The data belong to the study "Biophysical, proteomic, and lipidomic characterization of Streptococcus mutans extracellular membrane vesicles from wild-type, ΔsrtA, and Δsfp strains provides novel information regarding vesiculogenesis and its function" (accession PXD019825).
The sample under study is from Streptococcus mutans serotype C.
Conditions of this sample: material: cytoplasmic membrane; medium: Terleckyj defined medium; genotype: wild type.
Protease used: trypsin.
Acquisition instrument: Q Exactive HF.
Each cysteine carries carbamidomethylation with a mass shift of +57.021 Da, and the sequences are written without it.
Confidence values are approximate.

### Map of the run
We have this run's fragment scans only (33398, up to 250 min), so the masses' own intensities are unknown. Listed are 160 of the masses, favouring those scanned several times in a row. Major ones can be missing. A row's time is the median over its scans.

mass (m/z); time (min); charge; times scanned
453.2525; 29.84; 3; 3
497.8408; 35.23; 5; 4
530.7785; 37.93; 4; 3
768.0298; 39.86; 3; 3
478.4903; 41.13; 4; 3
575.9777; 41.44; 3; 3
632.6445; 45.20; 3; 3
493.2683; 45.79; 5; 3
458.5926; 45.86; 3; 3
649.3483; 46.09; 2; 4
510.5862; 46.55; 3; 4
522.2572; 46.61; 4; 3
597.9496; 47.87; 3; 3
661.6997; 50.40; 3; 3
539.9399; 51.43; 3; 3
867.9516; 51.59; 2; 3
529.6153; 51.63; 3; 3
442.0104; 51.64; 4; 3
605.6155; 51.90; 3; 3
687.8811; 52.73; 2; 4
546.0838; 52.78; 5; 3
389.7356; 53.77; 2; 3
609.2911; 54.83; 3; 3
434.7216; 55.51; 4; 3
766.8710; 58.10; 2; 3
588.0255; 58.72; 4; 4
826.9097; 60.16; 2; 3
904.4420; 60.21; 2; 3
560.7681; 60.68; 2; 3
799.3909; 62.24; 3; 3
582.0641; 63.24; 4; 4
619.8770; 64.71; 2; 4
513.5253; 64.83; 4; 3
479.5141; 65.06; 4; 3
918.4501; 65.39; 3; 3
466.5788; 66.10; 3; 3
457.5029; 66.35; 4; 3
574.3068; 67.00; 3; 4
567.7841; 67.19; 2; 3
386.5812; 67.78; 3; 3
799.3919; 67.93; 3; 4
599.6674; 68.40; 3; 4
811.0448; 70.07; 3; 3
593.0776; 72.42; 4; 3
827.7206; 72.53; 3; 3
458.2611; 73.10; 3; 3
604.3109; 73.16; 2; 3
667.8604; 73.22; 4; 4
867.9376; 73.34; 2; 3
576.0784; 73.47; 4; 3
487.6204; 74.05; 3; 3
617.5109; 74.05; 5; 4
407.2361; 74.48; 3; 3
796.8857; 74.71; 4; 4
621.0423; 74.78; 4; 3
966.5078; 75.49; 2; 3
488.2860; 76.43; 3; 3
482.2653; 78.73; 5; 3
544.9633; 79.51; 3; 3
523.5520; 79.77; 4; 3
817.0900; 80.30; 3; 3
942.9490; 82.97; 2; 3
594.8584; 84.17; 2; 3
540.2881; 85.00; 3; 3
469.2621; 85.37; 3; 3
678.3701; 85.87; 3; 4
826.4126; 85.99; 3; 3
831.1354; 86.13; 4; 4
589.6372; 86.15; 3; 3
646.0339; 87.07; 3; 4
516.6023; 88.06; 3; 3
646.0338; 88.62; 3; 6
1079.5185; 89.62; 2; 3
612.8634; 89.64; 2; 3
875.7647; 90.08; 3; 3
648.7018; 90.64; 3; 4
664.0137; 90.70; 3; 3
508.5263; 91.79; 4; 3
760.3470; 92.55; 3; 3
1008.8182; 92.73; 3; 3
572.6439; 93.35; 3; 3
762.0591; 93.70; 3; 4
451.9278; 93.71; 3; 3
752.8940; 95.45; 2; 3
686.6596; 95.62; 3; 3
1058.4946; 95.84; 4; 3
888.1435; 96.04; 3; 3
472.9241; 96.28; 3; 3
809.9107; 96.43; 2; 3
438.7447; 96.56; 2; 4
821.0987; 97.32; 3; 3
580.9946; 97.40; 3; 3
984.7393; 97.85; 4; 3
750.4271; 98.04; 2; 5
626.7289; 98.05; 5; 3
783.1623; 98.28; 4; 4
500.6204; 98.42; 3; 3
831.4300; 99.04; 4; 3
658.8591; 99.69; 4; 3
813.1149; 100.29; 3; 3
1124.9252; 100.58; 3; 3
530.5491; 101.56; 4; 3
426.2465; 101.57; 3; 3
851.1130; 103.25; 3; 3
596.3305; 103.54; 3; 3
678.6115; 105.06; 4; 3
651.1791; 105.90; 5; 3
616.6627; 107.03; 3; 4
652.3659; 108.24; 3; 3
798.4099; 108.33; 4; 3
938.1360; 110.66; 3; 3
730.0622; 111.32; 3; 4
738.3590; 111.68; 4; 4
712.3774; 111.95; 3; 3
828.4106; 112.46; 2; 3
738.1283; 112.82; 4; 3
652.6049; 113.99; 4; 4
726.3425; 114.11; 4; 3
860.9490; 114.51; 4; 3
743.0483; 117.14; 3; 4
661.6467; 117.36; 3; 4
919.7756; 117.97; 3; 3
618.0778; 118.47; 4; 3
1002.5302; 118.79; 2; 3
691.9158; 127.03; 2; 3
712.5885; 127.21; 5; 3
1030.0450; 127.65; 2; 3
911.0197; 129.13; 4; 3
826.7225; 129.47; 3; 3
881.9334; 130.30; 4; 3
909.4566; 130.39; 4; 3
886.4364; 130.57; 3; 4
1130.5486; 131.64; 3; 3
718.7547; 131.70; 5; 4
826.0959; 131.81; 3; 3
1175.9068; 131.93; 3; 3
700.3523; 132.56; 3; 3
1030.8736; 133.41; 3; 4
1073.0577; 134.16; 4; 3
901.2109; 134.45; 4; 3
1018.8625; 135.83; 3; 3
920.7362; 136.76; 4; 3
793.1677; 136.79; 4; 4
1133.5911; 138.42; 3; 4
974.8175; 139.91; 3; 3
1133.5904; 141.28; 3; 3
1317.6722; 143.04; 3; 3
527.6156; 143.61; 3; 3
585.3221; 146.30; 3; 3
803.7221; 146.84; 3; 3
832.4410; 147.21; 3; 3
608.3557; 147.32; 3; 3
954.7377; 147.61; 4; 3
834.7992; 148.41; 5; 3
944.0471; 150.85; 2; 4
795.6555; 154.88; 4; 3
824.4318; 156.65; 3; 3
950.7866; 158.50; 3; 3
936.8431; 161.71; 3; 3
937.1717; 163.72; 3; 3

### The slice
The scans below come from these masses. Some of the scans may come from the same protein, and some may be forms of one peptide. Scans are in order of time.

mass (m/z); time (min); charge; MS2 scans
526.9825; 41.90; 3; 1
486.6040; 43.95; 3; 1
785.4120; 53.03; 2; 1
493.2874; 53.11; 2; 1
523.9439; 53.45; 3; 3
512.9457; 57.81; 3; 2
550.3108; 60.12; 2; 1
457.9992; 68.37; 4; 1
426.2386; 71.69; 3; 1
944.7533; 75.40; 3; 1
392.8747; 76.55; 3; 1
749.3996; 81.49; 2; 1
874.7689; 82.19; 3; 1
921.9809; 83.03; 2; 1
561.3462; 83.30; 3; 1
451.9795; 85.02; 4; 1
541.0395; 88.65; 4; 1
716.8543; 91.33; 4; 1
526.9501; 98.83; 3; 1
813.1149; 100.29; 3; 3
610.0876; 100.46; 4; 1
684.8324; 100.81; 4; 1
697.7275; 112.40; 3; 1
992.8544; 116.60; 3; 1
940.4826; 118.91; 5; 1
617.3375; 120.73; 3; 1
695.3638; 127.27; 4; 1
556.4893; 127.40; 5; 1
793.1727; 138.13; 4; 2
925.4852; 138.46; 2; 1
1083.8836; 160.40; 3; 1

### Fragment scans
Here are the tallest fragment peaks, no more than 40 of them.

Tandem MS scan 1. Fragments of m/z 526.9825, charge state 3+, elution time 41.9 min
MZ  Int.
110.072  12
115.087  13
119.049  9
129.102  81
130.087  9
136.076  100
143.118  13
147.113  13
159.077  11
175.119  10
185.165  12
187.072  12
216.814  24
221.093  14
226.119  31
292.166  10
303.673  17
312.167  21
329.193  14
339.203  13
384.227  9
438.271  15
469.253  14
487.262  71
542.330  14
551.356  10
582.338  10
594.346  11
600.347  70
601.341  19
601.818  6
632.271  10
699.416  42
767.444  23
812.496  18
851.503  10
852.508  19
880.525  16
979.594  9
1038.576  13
Identified fragments: 175.119 y_1; 329.193 y_3; 487.262 y_5; 600.347 y_6; 699.416 y_7; 812.496 y_8; 542.330 b_5; 767.444 b_7; 384.227 b_7^2; 880.525 b_8; 979.594 b_9; 312.167 y_3-NH3; 469.253 y_5-H2O; 582.338 y_6-H2O; 292.166 y_6-NH3^2; 159.077 int(GT); 226.119 int(QP); 339.203 int(PQI); 438.271 int(PQIV); 551.356 int(PQIVI)
Putative peptide: LKATQPQIVIGTPGR
Confidence: firm
From: DEAD-box ATP-dependent RNA helicase CshB (cshB, A0AAX1JZX5)

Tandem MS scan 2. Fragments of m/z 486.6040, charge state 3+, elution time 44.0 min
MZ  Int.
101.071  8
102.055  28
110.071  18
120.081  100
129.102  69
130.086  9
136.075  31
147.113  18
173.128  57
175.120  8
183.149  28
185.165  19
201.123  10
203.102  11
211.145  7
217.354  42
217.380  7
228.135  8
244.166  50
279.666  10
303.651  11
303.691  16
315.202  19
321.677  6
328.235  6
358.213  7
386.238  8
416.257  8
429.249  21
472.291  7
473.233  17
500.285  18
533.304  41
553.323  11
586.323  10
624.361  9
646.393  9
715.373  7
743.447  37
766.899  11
Identified fragments: 147.113 y_1; 244.166 y_2; 315.202 y_3; 386.238 y_4; 533.304 y_5; 646.393 y_6; 743.447 y_7; 473.233 b_4; 586.323 b_5; 715.373 b_6; 129.102 y_1-H2O; 130.086 y_1-NH3; 203.102 a_2; 183.149 int(PL-CO); 211.145 int(PL); 228.135 int(NI); 358.213 int(PLF); 429.249 int(PLFA); 500.285 int(PLFAA); 102.055 immonium E; 120.081 immonium F
Putative peptide: TEKNIEPLFAAPK
Confidence: firm
From: Uracil-DNA glycosylase family protein (IGS65_002125, A0AAX1K3S6)

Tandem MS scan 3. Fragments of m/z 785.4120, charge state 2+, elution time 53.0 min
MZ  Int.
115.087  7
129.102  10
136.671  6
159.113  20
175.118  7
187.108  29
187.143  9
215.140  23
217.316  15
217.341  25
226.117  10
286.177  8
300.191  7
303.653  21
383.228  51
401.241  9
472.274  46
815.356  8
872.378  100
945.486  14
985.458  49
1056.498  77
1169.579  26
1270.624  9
Identified fragments: 175.118 y_1; 815.356 y_7; 872.378 y_8; 985.458 y_9; 1056.498 y_10; 1169.579 y_11; 1270.624 y_12; 187.108 b_2; 300.191 b_3; 401.241 b_4; 383.228 b_4-H2O; 159.113 a_2; 187.143 int(LT-CO); 215.140 int(LT); 286.177 int(TIA)
Putative peptide: SVLTIAIGCTGGQHR
Confidence: firm
From: Nucleotide-binding protein SMU_1306c (SMU_1306c, Q8DTM7)

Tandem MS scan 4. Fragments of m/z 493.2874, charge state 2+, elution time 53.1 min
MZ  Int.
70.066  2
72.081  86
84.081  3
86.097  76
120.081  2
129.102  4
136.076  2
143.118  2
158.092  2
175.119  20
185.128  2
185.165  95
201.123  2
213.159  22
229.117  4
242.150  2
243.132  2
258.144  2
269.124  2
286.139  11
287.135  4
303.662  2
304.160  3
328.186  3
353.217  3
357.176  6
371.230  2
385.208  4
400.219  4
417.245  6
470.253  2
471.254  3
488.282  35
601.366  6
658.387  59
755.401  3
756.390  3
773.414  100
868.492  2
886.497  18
Identified fragments: 175.119 y_1; 304.160 y_2; 417.245 y_3; 488.282 y_4; 601.366 y_5; 658.387 y_6; 773.414 y_7; 886.497 y_8; 213.159 b_2; 328.186 b_3; 385.208 b_4; 158.092 y_1-NH3; 287.135 y_2-NH3; 400.219 y_3-NH3; 471.254 y_4-NH3; 755.401 y_7-H2O; 756.390 y_7-NH3; 868.492 y_8-H2O; 185.165 a_2; 185.128 int(IA); 201.123 int(LD-CO); 229.117 int(LD); 242.150 int(GIA); 243.132 int(LE); 286.139 int(LDG); 357.176 int(DGIA); 72.081 immonium V; 86.097 immonium L/I
Putative peptide: VLDGIALER
Confidence: firm
From: Nucleotide-binding protein SMU_1306c (SMU_1306c, Q8DTM7)

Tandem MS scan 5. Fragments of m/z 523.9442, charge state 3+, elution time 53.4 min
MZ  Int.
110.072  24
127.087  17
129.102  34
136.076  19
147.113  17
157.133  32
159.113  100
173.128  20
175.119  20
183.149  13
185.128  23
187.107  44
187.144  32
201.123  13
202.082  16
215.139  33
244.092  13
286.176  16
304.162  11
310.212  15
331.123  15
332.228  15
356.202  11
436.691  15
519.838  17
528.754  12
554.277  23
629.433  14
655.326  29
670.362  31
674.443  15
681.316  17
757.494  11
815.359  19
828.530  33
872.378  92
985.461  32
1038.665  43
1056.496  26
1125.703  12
Same neutral mass as scan 3, at another charge and at about the same time. Shared peaks include scan 3's b_2, y_1, y_7, y_8, y_9 and y_10.
Identified fragments: 175.119 y_1; 554.277 y_5; 655.326 y_6; 815.359 y_7; 872.378 y_8; 436.691 y_8^2; 985.461 y_9; 1056.496 y_10; 528.754 y_10^2; 187.107 b_2; 159.113 a_2; 157.133 int(IA-CO); 185.128 int(IA); 187.144 int(LT-CO); 215.139 int(LT); 286.176 int(TIA); 110.072 immonium H
Putative peptide: SVLTIAIGCTGGQHR
Confidence: firm
From: Nucleotide-binding protein SMU_1306c (SMU_1306c, Q8DTM7)

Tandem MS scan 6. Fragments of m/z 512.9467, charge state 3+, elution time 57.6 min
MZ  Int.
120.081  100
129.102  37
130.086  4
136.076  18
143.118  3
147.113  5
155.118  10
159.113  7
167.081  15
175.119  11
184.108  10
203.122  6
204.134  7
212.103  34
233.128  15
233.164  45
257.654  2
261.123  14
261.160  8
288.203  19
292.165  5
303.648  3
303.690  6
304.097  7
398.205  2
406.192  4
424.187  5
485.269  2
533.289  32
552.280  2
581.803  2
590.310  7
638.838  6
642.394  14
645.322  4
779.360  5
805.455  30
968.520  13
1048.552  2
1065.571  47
Identified fragments: 175.119 y_1; 288.203 y_2; 257.654 y_4^2; 642.394 y_5; 805.455 y_6; 968.520 y_7; 1065.571 y_8; 533.289 y_8^2; 590.310 y_9^2; 638.838 y_10^2; 261.160 b_2; 1048.552 y_8-NH3; 581.803 y_9-NH3^2; 552.280 b_5-NH3; 233.164 a_2; 184.108 int(PN-CO); 212.103 int(PN); 233.128 int(PY-CO); 261.123 int(PY); 292.165 int(YK); 424.187 int(PYY); 120.081 immonium F; 136.076 immonium Y
Putative peptide: FLPNPYYKPELR
Confidence: firm
From: Nucleotide-binding protein SMU_1306c (SMU_1306c, Q8DTM7)

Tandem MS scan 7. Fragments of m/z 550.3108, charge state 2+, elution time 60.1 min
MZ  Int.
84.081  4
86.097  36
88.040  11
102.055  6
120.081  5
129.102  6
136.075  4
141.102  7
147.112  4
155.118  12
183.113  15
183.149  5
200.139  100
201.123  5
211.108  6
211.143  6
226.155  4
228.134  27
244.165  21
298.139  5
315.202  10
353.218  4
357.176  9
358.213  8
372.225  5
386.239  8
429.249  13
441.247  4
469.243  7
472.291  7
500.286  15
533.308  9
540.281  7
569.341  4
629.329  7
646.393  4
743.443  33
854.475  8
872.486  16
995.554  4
Relative to scan 2, this peptide measures about 358.18 Da lighter. Shared peaks include scan 2's y_1, y_2, y_3, y_4, y_5, y_6 and y_7. Shifted by that mass: scan 2's b_5 to 228.134 (b_2 here).
Identified fragments: 147.112 y_1; 244.165 y_2; 315.202 y_3; 386.239 y_4; 533.308 y_5; 646.393 y_6; 743.443 y_7; 372.225 y_7^2; 872.486 y_8; 228.134 b_2; 357.176 b_3; 129.102 y_1-H2O; 226.155 y_2-H2O; 854.475 y_8-H2O; 211.108 b_2-NH3; 200.139 a_2; 183.149 int(PL-CO); 211.143 int(PL); 358.213 int(PLF); 429.249 int(PLFA); 500.286 int(PLFAA); 84.081 immonium K-NH3; 86.097 immonium L/I; 102.055 immonium E; 120.081 immonium F
Putative peptide: NIEPLFAAPK
Confidence: firm
From: Uracil-DNA glycosylase family protein (IGS65_002125, A0AAX1K3S6)

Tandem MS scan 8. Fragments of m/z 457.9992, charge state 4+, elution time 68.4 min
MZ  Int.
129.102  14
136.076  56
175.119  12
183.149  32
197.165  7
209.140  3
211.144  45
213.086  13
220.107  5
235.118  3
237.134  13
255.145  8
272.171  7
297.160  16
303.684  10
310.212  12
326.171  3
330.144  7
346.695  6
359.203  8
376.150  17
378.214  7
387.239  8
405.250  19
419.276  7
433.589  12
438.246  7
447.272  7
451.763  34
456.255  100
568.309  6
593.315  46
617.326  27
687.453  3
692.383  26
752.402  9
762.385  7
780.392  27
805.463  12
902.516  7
Identified fragments: 175.119 y_1; 272.171 y_2; 359.203 y_3; 456.255 y_4; 593.315 y_5; 297.160 y_5^2; 692.383 y_6; 346.695 y_6^2; 805.463 y_7; 902.516 y_8; 451.763 y_8^2; 405.250 b_3; 617.326 b_5; 780.392 b_6; 255.145 y_2-NH3; 438.246 y_4-H2O; 387.239 b_3-H2O; 762.385 b_6-H2O; 752.402 a_6; 183.149 int(LP-CO); 209.140 int(VH-CO); 211.144 int(LP); 213.086 int(PD); 235.118 int(HP); 237.134 int(VH); 310.212 int(PLV); 326.171 int(LPD); 376.150 int(PDY); 447.272 int(PLVH); 136.076 immonium Y
Putative peptide: KYLPDYFPLVHPSPR
Confidence: firm
From: Uracil-DNA glycosylase family protein (IGS65_002125, A0AAX1K3S6)

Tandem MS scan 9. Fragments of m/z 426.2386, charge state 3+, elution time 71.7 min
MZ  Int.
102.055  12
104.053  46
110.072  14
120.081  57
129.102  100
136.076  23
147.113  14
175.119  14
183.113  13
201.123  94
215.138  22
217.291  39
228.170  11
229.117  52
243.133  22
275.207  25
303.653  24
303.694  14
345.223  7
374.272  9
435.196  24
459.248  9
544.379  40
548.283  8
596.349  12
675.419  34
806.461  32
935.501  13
Identified fragments: 147.113 y_1; 275.207 y_2; 374.272 y_3; 544.379 y_5; 675.419 y_6; 806.461 y_7; 935.501 y_8; 229.117 b_2; 129.102 y_1-H2O; 459.248 y_8-H2O^2; 201.123 a_2; 215.138 int(LE-CO); 228.170 int(VK); 243.133 int(LE); 102.055 immonium E; 104.053 immonium M
Putative peptide: LDLEMMGLVKK
Confidence: firm
From: DEAD-box ATP-dependent RNA helicase CshB (cshB, A0AAX1JZX5)

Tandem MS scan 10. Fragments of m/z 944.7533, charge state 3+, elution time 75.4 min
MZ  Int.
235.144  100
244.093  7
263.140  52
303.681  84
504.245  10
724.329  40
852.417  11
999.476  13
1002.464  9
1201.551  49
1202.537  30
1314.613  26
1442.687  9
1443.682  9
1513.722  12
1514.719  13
Identified fragments: 504.245 y_4; 724.329 y_6; 852.417 y_7; 999.476 y_8; 1201.551 y_10; 1314.613 y_11; 1442.687 y_12; 1513.722 y_13; 263.140 b_2; 235.144 a_2; 244.093 int(NE); 1443.682 y_12+i; 1514.719 y_13+i
Putative peptide: VYYSNENDGFEAQISDFKGYNQDK selected as M+1
Confidence: good
From: DUF4947 domain-containing protein (IGS65_007105, A0AAX1K200)

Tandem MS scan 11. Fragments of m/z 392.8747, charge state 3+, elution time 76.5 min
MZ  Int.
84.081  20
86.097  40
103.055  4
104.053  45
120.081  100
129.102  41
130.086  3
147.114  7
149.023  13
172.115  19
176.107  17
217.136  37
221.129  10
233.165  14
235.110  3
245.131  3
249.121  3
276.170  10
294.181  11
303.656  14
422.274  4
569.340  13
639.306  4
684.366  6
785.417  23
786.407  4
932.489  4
Identified fragments: 147.114 y_1; 294.181 y_2; 422.274 y_3; 569.340 y_4; 684.366 y_5; 785.417 y_6; 932.489 y_7; 245.131 b_2; 129.102 y_1-H2O; 130.086 y_1-NH3; 276.170 y_2-H2O; 217.136 a_2; 221.129 int(FT-CO); 249.121 int(FT); 84.081 immonium K-NH3; 86.097 immonium L/I; 104.053 immonium M; 120.081 immonium F
Putative peptide: MLFTDFKFK
Confidence: firm
From: DEAD-box ATP-dependent RNA helicase CshB (cshB, A0AAX1JZX5)

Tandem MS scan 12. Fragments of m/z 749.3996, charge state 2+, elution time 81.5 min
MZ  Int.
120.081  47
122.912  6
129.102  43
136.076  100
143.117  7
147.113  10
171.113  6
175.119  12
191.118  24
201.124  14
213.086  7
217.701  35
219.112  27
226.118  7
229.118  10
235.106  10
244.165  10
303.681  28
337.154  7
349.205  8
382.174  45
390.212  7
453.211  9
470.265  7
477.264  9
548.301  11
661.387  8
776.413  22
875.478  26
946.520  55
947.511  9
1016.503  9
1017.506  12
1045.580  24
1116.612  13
Identified fragments: 147.113 y_1; 349.205 y_3; 477.264 y_4; 548.301 y_5; 661.387 y_6; 776.413 y_7; 875.478 y_8; 946.520 y_9; 1045.580 y_10; 1116.612 y_11; 219.112 b_2; 382.174 b_3; 453.211 b_4; 129.102 y_1-H2O; 191.118 a_2; 143.117 int(AV-CO); 171.113 int(AV); 201.124 int(DL-CO); 229.118 int(DL); 235.106 int(YA); 120.081 immonium F; 136.076 immonium Y
Putative peptide: AFYAVAVDLAQTTK
Confidence: firm
From: DUF4947 domain-containing protein (IGS65_007105, A0AAX1K200)

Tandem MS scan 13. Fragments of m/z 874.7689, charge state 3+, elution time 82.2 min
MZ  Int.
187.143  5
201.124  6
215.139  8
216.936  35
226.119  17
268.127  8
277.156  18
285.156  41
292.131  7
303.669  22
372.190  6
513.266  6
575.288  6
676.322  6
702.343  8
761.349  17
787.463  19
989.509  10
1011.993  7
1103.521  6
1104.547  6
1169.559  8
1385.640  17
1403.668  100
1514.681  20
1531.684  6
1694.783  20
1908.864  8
Identified fragments: 787.463 y_6; 989.509 y_8; 1104.547 y_9; 1403.668 y_12; 702.343 y_12^2; 1694.783 y_14; 1169.559 y_21^2; 285.156 b_3; 372.190 b_4; 1385.640 y_12-H2O; 1514.681 y_13-NH3; 268.127 b_3-NH3; 187.143 int(IT-CO); 201.124 int(LS); 215.139 int(IT); 226.119 int(QP); 277.156 int(LY); 292.131 int(YQ)
Putative peptide: NGLSGTAITLYQPSDDSDIRELEK
Confidence: good
From: DEAD-box ATP-dependent RNA helicase CshB (cshB, A0AAX1JZX5)

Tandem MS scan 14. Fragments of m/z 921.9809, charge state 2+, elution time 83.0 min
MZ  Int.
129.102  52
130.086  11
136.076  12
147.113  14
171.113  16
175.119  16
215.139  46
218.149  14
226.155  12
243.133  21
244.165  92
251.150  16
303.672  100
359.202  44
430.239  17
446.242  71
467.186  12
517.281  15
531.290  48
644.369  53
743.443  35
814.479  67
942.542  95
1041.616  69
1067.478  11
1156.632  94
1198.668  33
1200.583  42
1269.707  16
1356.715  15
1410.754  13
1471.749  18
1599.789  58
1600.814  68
Identified fragments: 175.119 y_1; 359.202 y_3; 430.239 y_4; 531.290 y_5; 644.369 y_6; 743.443 y_7; 814.479 y_8; 942.542 y_9; 1041.616 y_10; 1156.632 y_11; 1269.707 y_12; 1471.749 y_14; 1600.814 y_15; 243.133 b_2; 215.139 a_2; 171.113 int(AV)
Putative peptide: LEEDSLDVQAVITAPSR
Confidence: good
From: DEAD-box ATP-dependent RNA helicase CshB (cshB, A0AAX1JZX5)

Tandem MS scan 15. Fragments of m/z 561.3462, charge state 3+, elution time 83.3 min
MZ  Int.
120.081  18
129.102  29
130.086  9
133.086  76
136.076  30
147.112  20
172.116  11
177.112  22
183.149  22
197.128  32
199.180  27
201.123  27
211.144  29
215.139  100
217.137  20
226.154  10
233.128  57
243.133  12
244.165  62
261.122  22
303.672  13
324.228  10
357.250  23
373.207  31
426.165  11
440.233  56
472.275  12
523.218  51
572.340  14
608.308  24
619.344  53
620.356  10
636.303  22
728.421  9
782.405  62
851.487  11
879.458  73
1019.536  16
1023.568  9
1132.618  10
Identified fragments: 147.112 y_1; 1019.536 y_10; 1132.618 y_11; 728.421 y_14^2; 324.228 b_3; 129.102 y_1-H2O; 130.086 y_1-NH3; 199.180 a_2
Putative peptide: LIPLILSGKDLVGESK
Confidence: good
From: DEAD-box ATP-dependent RNA helicase CshB (cshB, A0AAX1JZX5) (or a close relative)
Probably mixed in: ELPYFDLPK (2+, m/z 561.30): 243.133 b_2; 244.165 y_2; 357.250 y_3; 472.275 y_4; 619.344 y_5; 782.405 y_6; 879.458 y_7

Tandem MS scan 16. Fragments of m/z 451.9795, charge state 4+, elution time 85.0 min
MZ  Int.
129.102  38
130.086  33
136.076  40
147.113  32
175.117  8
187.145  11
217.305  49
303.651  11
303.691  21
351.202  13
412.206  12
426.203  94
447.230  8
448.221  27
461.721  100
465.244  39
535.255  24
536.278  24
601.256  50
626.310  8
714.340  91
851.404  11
Identified fragments: 147.113 y_1; 351.202 y_3; 465.244 y_4; 536.278 y_5; 601.256 b_5; 714.340 b_6; 851.404 b_7; 426.203 b_7^2; 461.721 b_8^2; 535.255 b_9^2; 129.102 y_1-H2O; 130.086 y_1-NH3; 448.221 y_4-NH3; 626.310 b_11-H2O^2
Putative peptide: DRVDDLHAFLSANGFK
Confidence: firm
From: DEAD-box ATP-dependent RNA helicase CshB (cshB, A0AAX1JZX5)

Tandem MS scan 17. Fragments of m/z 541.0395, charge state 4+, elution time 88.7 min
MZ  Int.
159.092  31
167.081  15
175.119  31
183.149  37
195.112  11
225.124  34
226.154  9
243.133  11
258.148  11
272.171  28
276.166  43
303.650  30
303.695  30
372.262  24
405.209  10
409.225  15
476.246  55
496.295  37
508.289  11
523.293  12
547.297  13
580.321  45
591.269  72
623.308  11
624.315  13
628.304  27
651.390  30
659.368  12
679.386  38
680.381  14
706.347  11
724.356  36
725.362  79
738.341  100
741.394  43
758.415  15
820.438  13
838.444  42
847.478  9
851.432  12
Identified fragments: 175.119 y_1; 276.166 y_2; 405.209 y_3; 476.246 y_4; 591.269 y_5; 738.341 y_6; 851.432 y_7; 628.304 b_5; 741.394 b_6; 758.415 y_13-H2O^2; 225.124 b_2-NH3; 724.356 b_6-NH3
Putative peptide: QIRDDIKEAQLLFDAETR
Confidence: good
From: GTP pyrophosphokinase family protein (IGS65_003010, A0AAX1K4L0)

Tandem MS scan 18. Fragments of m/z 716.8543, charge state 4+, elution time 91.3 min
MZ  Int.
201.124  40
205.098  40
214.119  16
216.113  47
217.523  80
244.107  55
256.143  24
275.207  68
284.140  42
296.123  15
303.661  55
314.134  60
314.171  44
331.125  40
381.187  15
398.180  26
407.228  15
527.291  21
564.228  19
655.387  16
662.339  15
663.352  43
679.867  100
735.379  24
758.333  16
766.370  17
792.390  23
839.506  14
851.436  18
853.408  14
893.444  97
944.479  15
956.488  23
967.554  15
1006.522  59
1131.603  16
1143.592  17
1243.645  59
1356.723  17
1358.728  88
Identified fragments: 275.207 y_2; 527.291 y_4; 655.387 y_5; 839.506 y_7; 967.554 y_8; 1358.728 y_11; 679.867 y_11^2; 205.098 b_2; 1243.645 y_10-H2O; 735.379 y_12-H2O^2; 296.123 int(PTD-H2O); 314.134 int(PTD); 381.187 int(KHD); 398.180 int(PWN); 564.228 int(PTDYS)
Putative peptide: FGLPTDYSPWNVEPMYQALKHDKK
Confidence: good
From: 3-dehydroquinate synthase (aroB, Q8DUW2)

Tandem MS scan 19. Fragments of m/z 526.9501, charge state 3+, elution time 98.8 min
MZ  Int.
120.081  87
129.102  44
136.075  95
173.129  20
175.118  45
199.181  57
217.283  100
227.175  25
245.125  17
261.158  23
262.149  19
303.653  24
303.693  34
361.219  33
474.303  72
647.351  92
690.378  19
Identified fragments: 175.118 y_1; 262.149 y_2; 361.219 y_3; 474.303 y_4; 690.378 y_6; 227.175 b_2; 245.125 y_2-NH3; 199.181 a_2; 261.158 int(LF); 120.081 immonium F
Putative peptide: ILFLDATDSELVSR
Confidence: good
From: Nucleotide-binding protein SMU_1306c (SMU_1306c, Q8DTM7)

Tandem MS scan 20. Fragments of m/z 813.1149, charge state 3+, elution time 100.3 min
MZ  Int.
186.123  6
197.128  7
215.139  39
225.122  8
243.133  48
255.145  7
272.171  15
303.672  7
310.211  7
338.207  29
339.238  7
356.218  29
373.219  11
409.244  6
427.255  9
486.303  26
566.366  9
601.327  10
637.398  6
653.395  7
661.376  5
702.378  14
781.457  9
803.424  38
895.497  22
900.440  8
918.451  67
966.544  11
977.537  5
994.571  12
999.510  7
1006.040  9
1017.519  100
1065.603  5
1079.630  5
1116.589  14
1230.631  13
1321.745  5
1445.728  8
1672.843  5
Identified fragments: 272.171 y_2; 373.219 y_3; 486.303 y_4; 601.327 y_5; 702.378 y_6; 803.424 y_7; 918.451 y_8; 1017.519 y_9; 1116.589 y_10; 1230.631 y_11; 1445.728 y_13; 1672.843 y_15; 1006.040 y_18^2; 243.133 b_2; 356.218 b_3; 427.255 b_4; 1321.745 b_12; 661.376 b_12^2; 255.145 y_2-NH3; 900.440 y_8-H2O; 999.510 y_9-H2O; 225.122 b_2-H2O; 338.207 b_3-H2O; 409.244 b_4-H2O; 215.139 a_2; 339.238 int(PLK); 566.366 int(PLKNL); 653.395 int(PLKNLS)
Putative peptide: ELLAPLKNLSQNVVDTTDLTPR
Confidence: firm
From: Nucleotide-binding protein SMU_1306c (SMU_1306c, Q8DTM7)

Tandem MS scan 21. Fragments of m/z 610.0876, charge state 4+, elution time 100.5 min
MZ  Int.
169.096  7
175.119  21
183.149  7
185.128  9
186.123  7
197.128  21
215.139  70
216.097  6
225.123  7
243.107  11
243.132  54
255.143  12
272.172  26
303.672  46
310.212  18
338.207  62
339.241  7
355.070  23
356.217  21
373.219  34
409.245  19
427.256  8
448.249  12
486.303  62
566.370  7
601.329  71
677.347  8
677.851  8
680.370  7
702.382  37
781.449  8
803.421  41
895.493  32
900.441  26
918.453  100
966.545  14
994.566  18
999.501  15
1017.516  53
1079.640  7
Same neutral mass as scan 20, at another charge and at about the same time. Recurring here: that scan's y_2, y_3, y_4, y_5, y_6, y_7, y_8 and y_9.
Identified fragments: 175.119 y_1; 272.172 y_2; 373.219 y_3; 486.303 y_4; 601.329 y_5; 702.382 y_6; 803.421 y_7; 918.453 y_8; 1017.516 y_9; 243.132 b_2; 356.217 b_3; 427.256 b_4; 1079.640 b_10; 255.143 y_2-NH3; 900.441 y_8-H2O; 999.501 y_9-H2O; 225.123 b_2-H2O; 338.207 b_3-H2O; 409.245 b_4-H2O; 215.139 a_2; 169.096 int(AP); 185.128 int(LA); 216.097 int(SQ); 243.107 int(QN); 339.241 int(PLK)
Putative peptide: ELLAPLKNLSQNVVDTTDLTPR
Confidence: firm
From: Nucleotide-binding protein SMU_1306c (SMU_1306c, Q8DTM7)

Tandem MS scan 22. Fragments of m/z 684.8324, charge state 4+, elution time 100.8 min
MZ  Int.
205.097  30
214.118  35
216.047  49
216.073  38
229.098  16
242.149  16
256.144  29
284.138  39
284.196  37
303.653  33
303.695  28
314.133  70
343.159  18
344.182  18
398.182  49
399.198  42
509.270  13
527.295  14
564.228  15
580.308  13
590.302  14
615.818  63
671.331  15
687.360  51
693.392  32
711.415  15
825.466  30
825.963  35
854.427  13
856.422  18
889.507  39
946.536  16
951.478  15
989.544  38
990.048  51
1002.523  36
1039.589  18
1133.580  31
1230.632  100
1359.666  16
Compared with scan 18, the neutral mass is about 128.09 Da lighter. Recurring here: scan 18's b_2. Moved by the same mass, divided by the ion's charge: scan 18's y_4 to 399.198 (y_3 here), y_5 to 527.295 (y_4 here), y_7 to 711.415 (y_6 here), y_11 to 1230.632 (y_10 here), y_11^2 to 615.818 (y_10^2 here).
Identified fragments: 399.198 y_3; 527.295 y_4; 711.415 y_6; 1133.580 y_9; 1230.632 y_10; 615.818 y_10^2; 1359.666 y_11; 205.097 b_2; 671.331 y_11-H2O^2; 314.133 int(PTD); 343.159 int(NVE); 398.182 int(PWN); 564.228 int(PTDYS)
Putative peptide: FGLPTDYSPWNVEPMYQALKHDK
Confidence: good
From: 3-dehydroquinate synthase (aroB, Q8DUW2)

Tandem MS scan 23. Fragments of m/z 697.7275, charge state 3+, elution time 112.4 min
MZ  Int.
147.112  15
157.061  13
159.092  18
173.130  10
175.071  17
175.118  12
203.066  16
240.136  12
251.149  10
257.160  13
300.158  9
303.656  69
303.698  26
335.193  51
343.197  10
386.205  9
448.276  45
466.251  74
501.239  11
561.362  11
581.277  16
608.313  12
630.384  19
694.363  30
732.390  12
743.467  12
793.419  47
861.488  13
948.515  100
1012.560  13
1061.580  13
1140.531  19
Identified fragments: 147.112 y_1; 335.193 y_3; 448.276 y_4; 561.362 y_5; 861.488 y_7; 948.515 y_8; 630.384 b_6; 743.467 b_7; 159.092 y_3-H2O^2; 466.251 y_8-NH3^2; 1012.560 b_10-H2O; 300.158 int(IAD)
Putative peptide: IKTSTVIADTISNWLISTK
Confidence: firm
From: DEAD-box ATP-dependent RNA helicase CshB (cshB, A0AAX1JZX5)

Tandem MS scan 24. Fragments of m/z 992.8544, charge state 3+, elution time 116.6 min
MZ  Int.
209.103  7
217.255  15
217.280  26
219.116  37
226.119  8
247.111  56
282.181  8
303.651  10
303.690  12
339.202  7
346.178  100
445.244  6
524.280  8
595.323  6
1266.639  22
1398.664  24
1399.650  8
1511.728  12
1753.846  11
Identified fragments: 1398.664 y_11; 1753.846 y_14; 1266.639 y_22^2; 247.111 b_2; 346.178 b_3; 445.244 b_4; 524.280 b_5-H2O; 219.116 a_2; 339.202 int(PQL)
Putative peptide: M[Oxidation]VVVPQLGQAAINQISLEEMKEYLEK
Confidence: tentative
From: 3-dehydroquinate synthase (aroB, Q8DUW2), if the peptide is right

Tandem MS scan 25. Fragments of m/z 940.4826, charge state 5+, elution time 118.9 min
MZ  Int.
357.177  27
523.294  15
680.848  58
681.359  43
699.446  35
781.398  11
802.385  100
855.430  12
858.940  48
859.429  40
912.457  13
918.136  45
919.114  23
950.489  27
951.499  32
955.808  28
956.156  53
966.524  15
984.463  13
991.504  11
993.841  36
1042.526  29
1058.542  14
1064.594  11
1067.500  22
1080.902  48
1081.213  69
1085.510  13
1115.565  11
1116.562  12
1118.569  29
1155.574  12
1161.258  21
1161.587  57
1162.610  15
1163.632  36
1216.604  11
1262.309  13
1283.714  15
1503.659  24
Identified fragments: none made
Putative peptide: no confident match

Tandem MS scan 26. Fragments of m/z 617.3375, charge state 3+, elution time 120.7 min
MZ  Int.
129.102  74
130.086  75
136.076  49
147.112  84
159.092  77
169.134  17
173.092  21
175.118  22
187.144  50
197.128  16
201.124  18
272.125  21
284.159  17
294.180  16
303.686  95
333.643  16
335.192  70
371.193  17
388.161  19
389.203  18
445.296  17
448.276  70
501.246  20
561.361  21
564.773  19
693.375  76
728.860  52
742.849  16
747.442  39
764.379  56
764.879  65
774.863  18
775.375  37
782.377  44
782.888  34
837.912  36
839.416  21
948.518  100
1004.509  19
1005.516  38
Relative to scan 23, the neutral mass is about 241.17 Da lighter. Shared peaks include scan 23's y_1, y_3, y_4, y_5 and y_8. Shifted by that mass: scan 23's b_6 to 389.203 (b_4 here).
Identified fragments: 147.112 y_1; 335.192 y_3; 448.276 y_4; 561.361 y_5; 747.442 y_6; 948.518 y_8; 389.203 b_4; 129.102 y_1-H2O; 130.086 y_1-NH3; 272.125 b_3-H2O; 371.193 b_4-H2O; 388.161 int(SNW); 501.246 int(ISNW)
Putative peptide: TSTVIADTISNWLISTK
Confidence: good
From: DEAD-box ATP-dependent RNA helicase CshB (cshB, A0AAX1JZX5)

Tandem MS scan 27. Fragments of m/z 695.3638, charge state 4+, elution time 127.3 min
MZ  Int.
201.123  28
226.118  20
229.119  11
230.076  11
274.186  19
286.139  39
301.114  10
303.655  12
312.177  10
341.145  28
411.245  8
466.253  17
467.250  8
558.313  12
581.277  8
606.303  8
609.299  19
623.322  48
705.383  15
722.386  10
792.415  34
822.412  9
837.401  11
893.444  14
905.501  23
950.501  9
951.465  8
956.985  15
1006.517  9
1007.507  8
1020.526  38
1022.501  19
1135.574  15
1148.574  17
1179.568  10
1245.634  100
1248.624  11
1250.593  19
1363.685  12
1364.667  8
Identified fragments: 312.177 y_2; 411.245 y_3; 558.313 y_4; 705.383 y_5; 792.415 y_6; 905.501 y_7; 1020.526 y_8; 1148.574 y_9; 1245.634 y_10; 623.322 y_10^2; 286.139 b_3; 1007.507 b_10; 201.123 int(LS); 226.118 int(PQ); 229.119 int(LD); 230.076 int(ND); 301.114 int(NDA); 341.145 int(PQD)
Putative peptide: GLDIEGVSHVINDAIPQDLSFFVHR
Confidence: good
From: DEAD-box ATP-dependent RNA helicase CshB (cshB, A0AAX1JZX5)

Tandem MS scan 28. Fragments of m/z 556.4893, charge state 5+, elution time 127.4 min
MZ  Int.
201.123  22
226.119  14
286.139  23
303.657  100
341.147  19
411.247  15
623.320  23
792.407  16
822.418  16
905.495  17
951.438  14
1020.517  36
Same neutral mass as scan 27, in a different charge state and at about the same time. The peaks in common include scan 27's b_3, y_3, y_6, y_7, y_8 and y_10^2.
Identified fragments: 411.247 y_3; 792.407 y_6; 905.495 y_7; 1020.517 y_8; 623.320 y_10^2; 286.139 b_3; 201.123 int(LS); 226.119 int(PQ); 341.147 int(PQD)
Putative peptide: GLDIEGVSHVINDAIPQDLSFFVHR
Confidence: good
From: DEAD-box ATP-dependent RNA helicase CshB (cshB, A0AAX1JZX5)

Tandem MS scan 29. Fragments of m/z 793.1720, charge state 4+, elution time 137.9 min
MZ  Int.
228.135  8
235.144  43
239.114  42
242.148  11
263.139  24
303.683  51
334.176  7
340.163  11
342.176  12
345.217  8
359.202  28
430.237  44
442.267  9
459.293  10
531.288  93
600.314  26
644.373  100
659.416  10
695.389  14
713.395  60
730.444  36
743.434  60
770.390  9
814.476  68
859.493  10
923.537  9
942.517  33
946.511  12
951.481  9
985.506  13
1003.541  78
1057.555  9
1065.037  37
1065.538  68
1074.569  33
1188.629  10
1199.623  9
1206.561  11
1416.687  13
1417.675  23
Compared with scan 14, the neutral mass is about 1326.71 Da heavier. Shared peaks include that scan's y_3, y_4, y_5, y_6, y_7 and y_8.
Identified fragments: 359.202 y_3; 430.237 y_4; 531.288 y_5; 644.373 y_6; 743.434 y_7; 814.476 y_8; 239.114 b_2; 340.163 b_3; 600.314 b_5; 713.395 b_6; 923.537 b_8; 1199.623 b_10; 1065.037 b_18^2; 342.176 y_3-NH3; 695.389 b_6-H2O; 228.135 int(VQ); 1065.538 b_18^2+i
Putative peptide: THTFLLPIFEKLEEDSLDVQAVITAPSR
Confidence: good
From: DEAD-box ATP-dependent RNA helicase CshB (cshB, A0AAX1JZX5)
Probably mixed in: VYATYTQEQVDKIVAAMALAGSEASLQLAK (4+, m/z 793.17): 263.139 b_2; 334.176 b_3; 459.293 y_4; 730.444 y_7; 1003.541 y_10

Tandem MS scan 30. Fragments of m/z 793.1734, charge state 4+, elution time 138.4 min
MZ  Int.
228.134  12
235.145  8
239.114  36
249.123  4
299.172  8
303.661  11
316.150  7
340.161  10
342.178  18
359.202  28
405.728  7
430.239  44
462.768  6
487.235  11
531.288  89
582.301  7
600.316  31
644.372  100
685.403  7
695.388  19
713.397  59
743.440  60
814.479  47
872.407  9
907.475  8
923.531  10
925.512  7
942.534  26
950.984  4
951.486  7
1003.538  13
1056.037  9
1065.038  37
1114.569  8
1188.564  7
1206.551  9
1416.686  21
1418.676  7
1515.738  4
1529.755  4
Same precursor as scan 29. Recurring here: that scan's b_8, b_18^2, y_3, y_4, y_5, y_6, y_7 and y_8.
Identified fragments: 359.202 y_3; 430.239 y_4; 531.288 y_5; 644.372 y_6; 743.440 y_7; 814.479 y_8; 942.534 y_9; 239.114 b_2; 340.161 b_3; 487.235 b_4; 600.316 b_5; 713.397 b_6; 405.728 b_7^2; 923.531 b_8; 907.475 b_15^2; 950.984 b_16^2; 1065.038 b_18^2; 1114.569 b_19^2; 342.178 y_3-NH3; 925.512 y_9-NH3; 462.768 y_9-H2O^2; 582.301 b_5-H2O; 695.388 b_6-H2O; 1056.037 b_18-H2O^2; 685.403 a_6; 228.134 int(VQ); 249.123 int(TF); 299.172 int(VQA); 316.150 int(DSL); 951.486 b_16^2+i
Putative peptide: THTFLLPIFEKLEEDSLDVQAVITAPSR
Confidence: firm
From: DEAD-box ATP-dependent RNA helicase CshB (cshB, A0AAX1JZX5)

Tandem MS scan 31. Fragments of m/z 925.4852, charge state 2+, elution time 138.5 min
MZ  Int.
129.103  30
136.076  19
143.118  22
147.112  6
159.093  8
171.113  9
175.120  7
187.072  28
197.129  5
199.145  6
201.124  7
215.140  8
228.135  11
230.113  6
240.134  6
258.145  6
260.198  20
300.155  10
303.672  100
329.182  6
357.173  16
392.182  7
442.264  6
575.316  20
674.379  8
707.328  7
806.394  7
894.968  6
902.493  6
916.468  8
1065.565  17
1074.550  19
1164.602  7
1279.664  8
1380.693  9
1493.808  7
Identified fragments: none made
Putative peptide: unidentified

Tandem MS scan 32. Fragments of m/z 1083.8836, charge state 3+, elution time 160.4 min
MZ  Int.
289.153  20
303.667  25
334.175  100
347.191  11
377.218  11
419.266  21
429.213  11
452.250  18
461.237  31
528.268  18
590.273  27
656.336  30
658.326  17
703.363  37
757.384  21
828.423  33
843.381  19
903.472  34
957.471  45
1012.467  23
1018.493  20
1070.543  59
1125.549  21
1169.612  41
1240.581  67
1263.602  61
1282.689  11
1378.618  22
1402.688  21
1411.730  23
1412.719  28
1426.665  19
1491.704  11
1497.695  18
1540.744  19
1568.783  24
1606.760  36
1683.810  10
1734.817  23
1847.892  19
Identified fragments: 347.191 y_3; 461.237 y_4; 590.273 y_5; 703.363 y_6; 903.472 y_8; 452.250 y_8^2; 1018.493 y_9; 1263.602 y_12; 1378.618 y_13; 1491.704 y_14; 1606.760 y_15; 1734.817 y_16; 1847.892 y_17; 334.175 b_3; 429.213 int(ELW)
Putative peptide: YGLIADVELWEILKDLDGSTDSILENAEK
Confidence: good
From: 3-dehydroquinate synthase (aroB, Q8DUW2)
Probably mixed in: VSAERDPEQIDWAADGVEIVLEATGFFASK (3+, m/z 1084.20): 656.336 y_6; 757.384 y_7; 828.423 y_8; 1012.467 b_9; 1070.543 y_10; 1125.549 b_10; 1169.612 y_11; 1240.581 b_11; 1282.689 y_12; 1411.730 y_13; 1497.695 b_13

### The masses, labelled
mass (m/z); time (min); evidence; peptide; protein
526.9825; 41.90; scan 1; LKATQPQIVIGTPGR; cshB
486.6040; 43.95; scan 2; TEKNIEPLFAAPK; Uracil-DNA glycosylase family protein (A0AAX1K3S6)
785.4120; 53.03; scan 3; SVLTIAIGCTGGQHR; SMU_1306c
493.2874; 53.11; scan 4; VLDGIALER; SMU_1306c
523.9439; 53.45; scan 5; SVLTIAIGCTGGQHR; SMU_1306c
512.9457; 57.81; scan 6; FLPNPYYKPELR; SMU_1306c
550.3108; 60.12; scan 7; NIEPLFAAPK; Uracil-DNA glycosylase family protein (A0AAX1K3S6)
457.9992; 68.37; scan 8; KYLPDYFPLVHPSPR; Uracil-DNA glycosylase family protein (A0AAX1K3S6)
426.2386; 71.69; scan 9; LDLEMMGLVKK; cshB
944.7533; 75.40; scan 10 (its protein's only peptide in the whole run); VYYSNENDGFEAQISDFKGYNQDK selected as M+1; DUF4947 domain-containing protein (A0AAX1K200) (rests on one peptide)
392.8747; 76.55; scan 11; MLFTDFKFK; cshB
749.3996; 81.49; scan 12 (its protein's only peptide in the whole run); AFYAVAVDLAQTTK; DUF4947 domain-containing protein (A0AAX1K200) (rests on one peptide)
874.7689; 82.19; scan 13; NGLSGTAITLYQPSDDSDIRELEK; cshB
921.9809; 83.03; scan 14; LEEDSLDVQAVITAPSR; cshB
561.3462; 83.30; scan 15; LIPLILSGKDLVGESK; cshB (or a close relative)
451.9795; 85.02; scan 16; DRVDDLHAFLSANGFK; cshB
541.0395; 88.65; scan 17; QIRDDIKEAQLLFDAETR; GTP pyrophosphokinase family protein (A0AAX1K4L0)
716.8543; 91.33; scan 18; FGLPTDYSPWNVEPMYQALKHDKK; aroB
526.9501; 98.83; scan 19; ILFLDATDSELVSR; SMU_1306c
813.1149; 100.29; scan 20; ELLAPLKNLSQNVVDTTDLTPR; SMU_1306c
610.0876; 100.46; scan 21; ELLAPLKNLSQNVVDTTDLTPR; SMU_1306c
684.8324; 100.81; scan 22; FGLPTDYSPWNVEPMYQALKHDK; aroB
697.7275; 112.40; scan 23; IKTSTVIADTISNWLISTK; cshB
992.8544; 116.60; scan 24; M[Oxidation]VVVPQLGQAAINQISLEEMKEYLEK (uncertain); aroB, if the peptide is right
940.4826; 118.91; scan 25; unassigned; -
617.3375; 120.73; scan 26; TSTVIADTISNWLISTK; cshB
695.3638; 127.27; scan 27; GLDIEGVSHVINDAIPQDLSFFVHR; cshB
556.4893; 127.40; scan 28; GLDIEGVSHVINDAIPQDLSFFVHR; cshB
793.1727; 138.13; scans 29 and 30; THTFLLPIFEKLEEDSLDVQAVITAPSR; cshB
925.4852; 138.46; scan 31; unassigned; -
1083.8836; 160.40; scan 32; YGLIADVELWEILKDLDGSTDSILENAEK; aroB

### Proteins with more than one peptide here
- Scans 1, 9, 11, 13, 14, 15, 16, 23, 26, 27, 28, 29 and 30: 11 peptides of DEAD-box ATP-dependent RNA helicase CshB (cshB, A0AAX1JZX5). These scans cover residues 1-9, 31-46, 52-79, 118-132, 207-225, 253-268, 305-329, 336-359 and 393-403 of its 447 residues. 1 of the peptides could also come from a close relative.
- Scans 2, 7 and 8: 3 peptides of Uracil-DNA glycosylase family protein (IGS65_002125, A0AAX1K3S6). These scans cover residues 21-33 and 151-165 of its 195 residues.
- Scans 3, 4, 5, 6, 19, 20 and 21: 5 peptides of Nucleotide-binding protein SMU_1306c (SMU_1306c, Q8DTM7). These scans cover residues 90-103, 119-149, 193-204 and 247-261 of its 296 residues.
- Scans 10 and 12: 2 peptides of DUF4947 domain-containing protein (IGS65_007105, A0AAX1K200). These scans cover residues 95-118 and 164-177 of its 217 residues.
- Scans 18, 22 and 32: 3 peptides of 3-dehydroquinate synthase (aroB, Q8DUW2). These scans cover residues 188-216 and 299-322 of its 355 residues. Scan 24 may belong here too.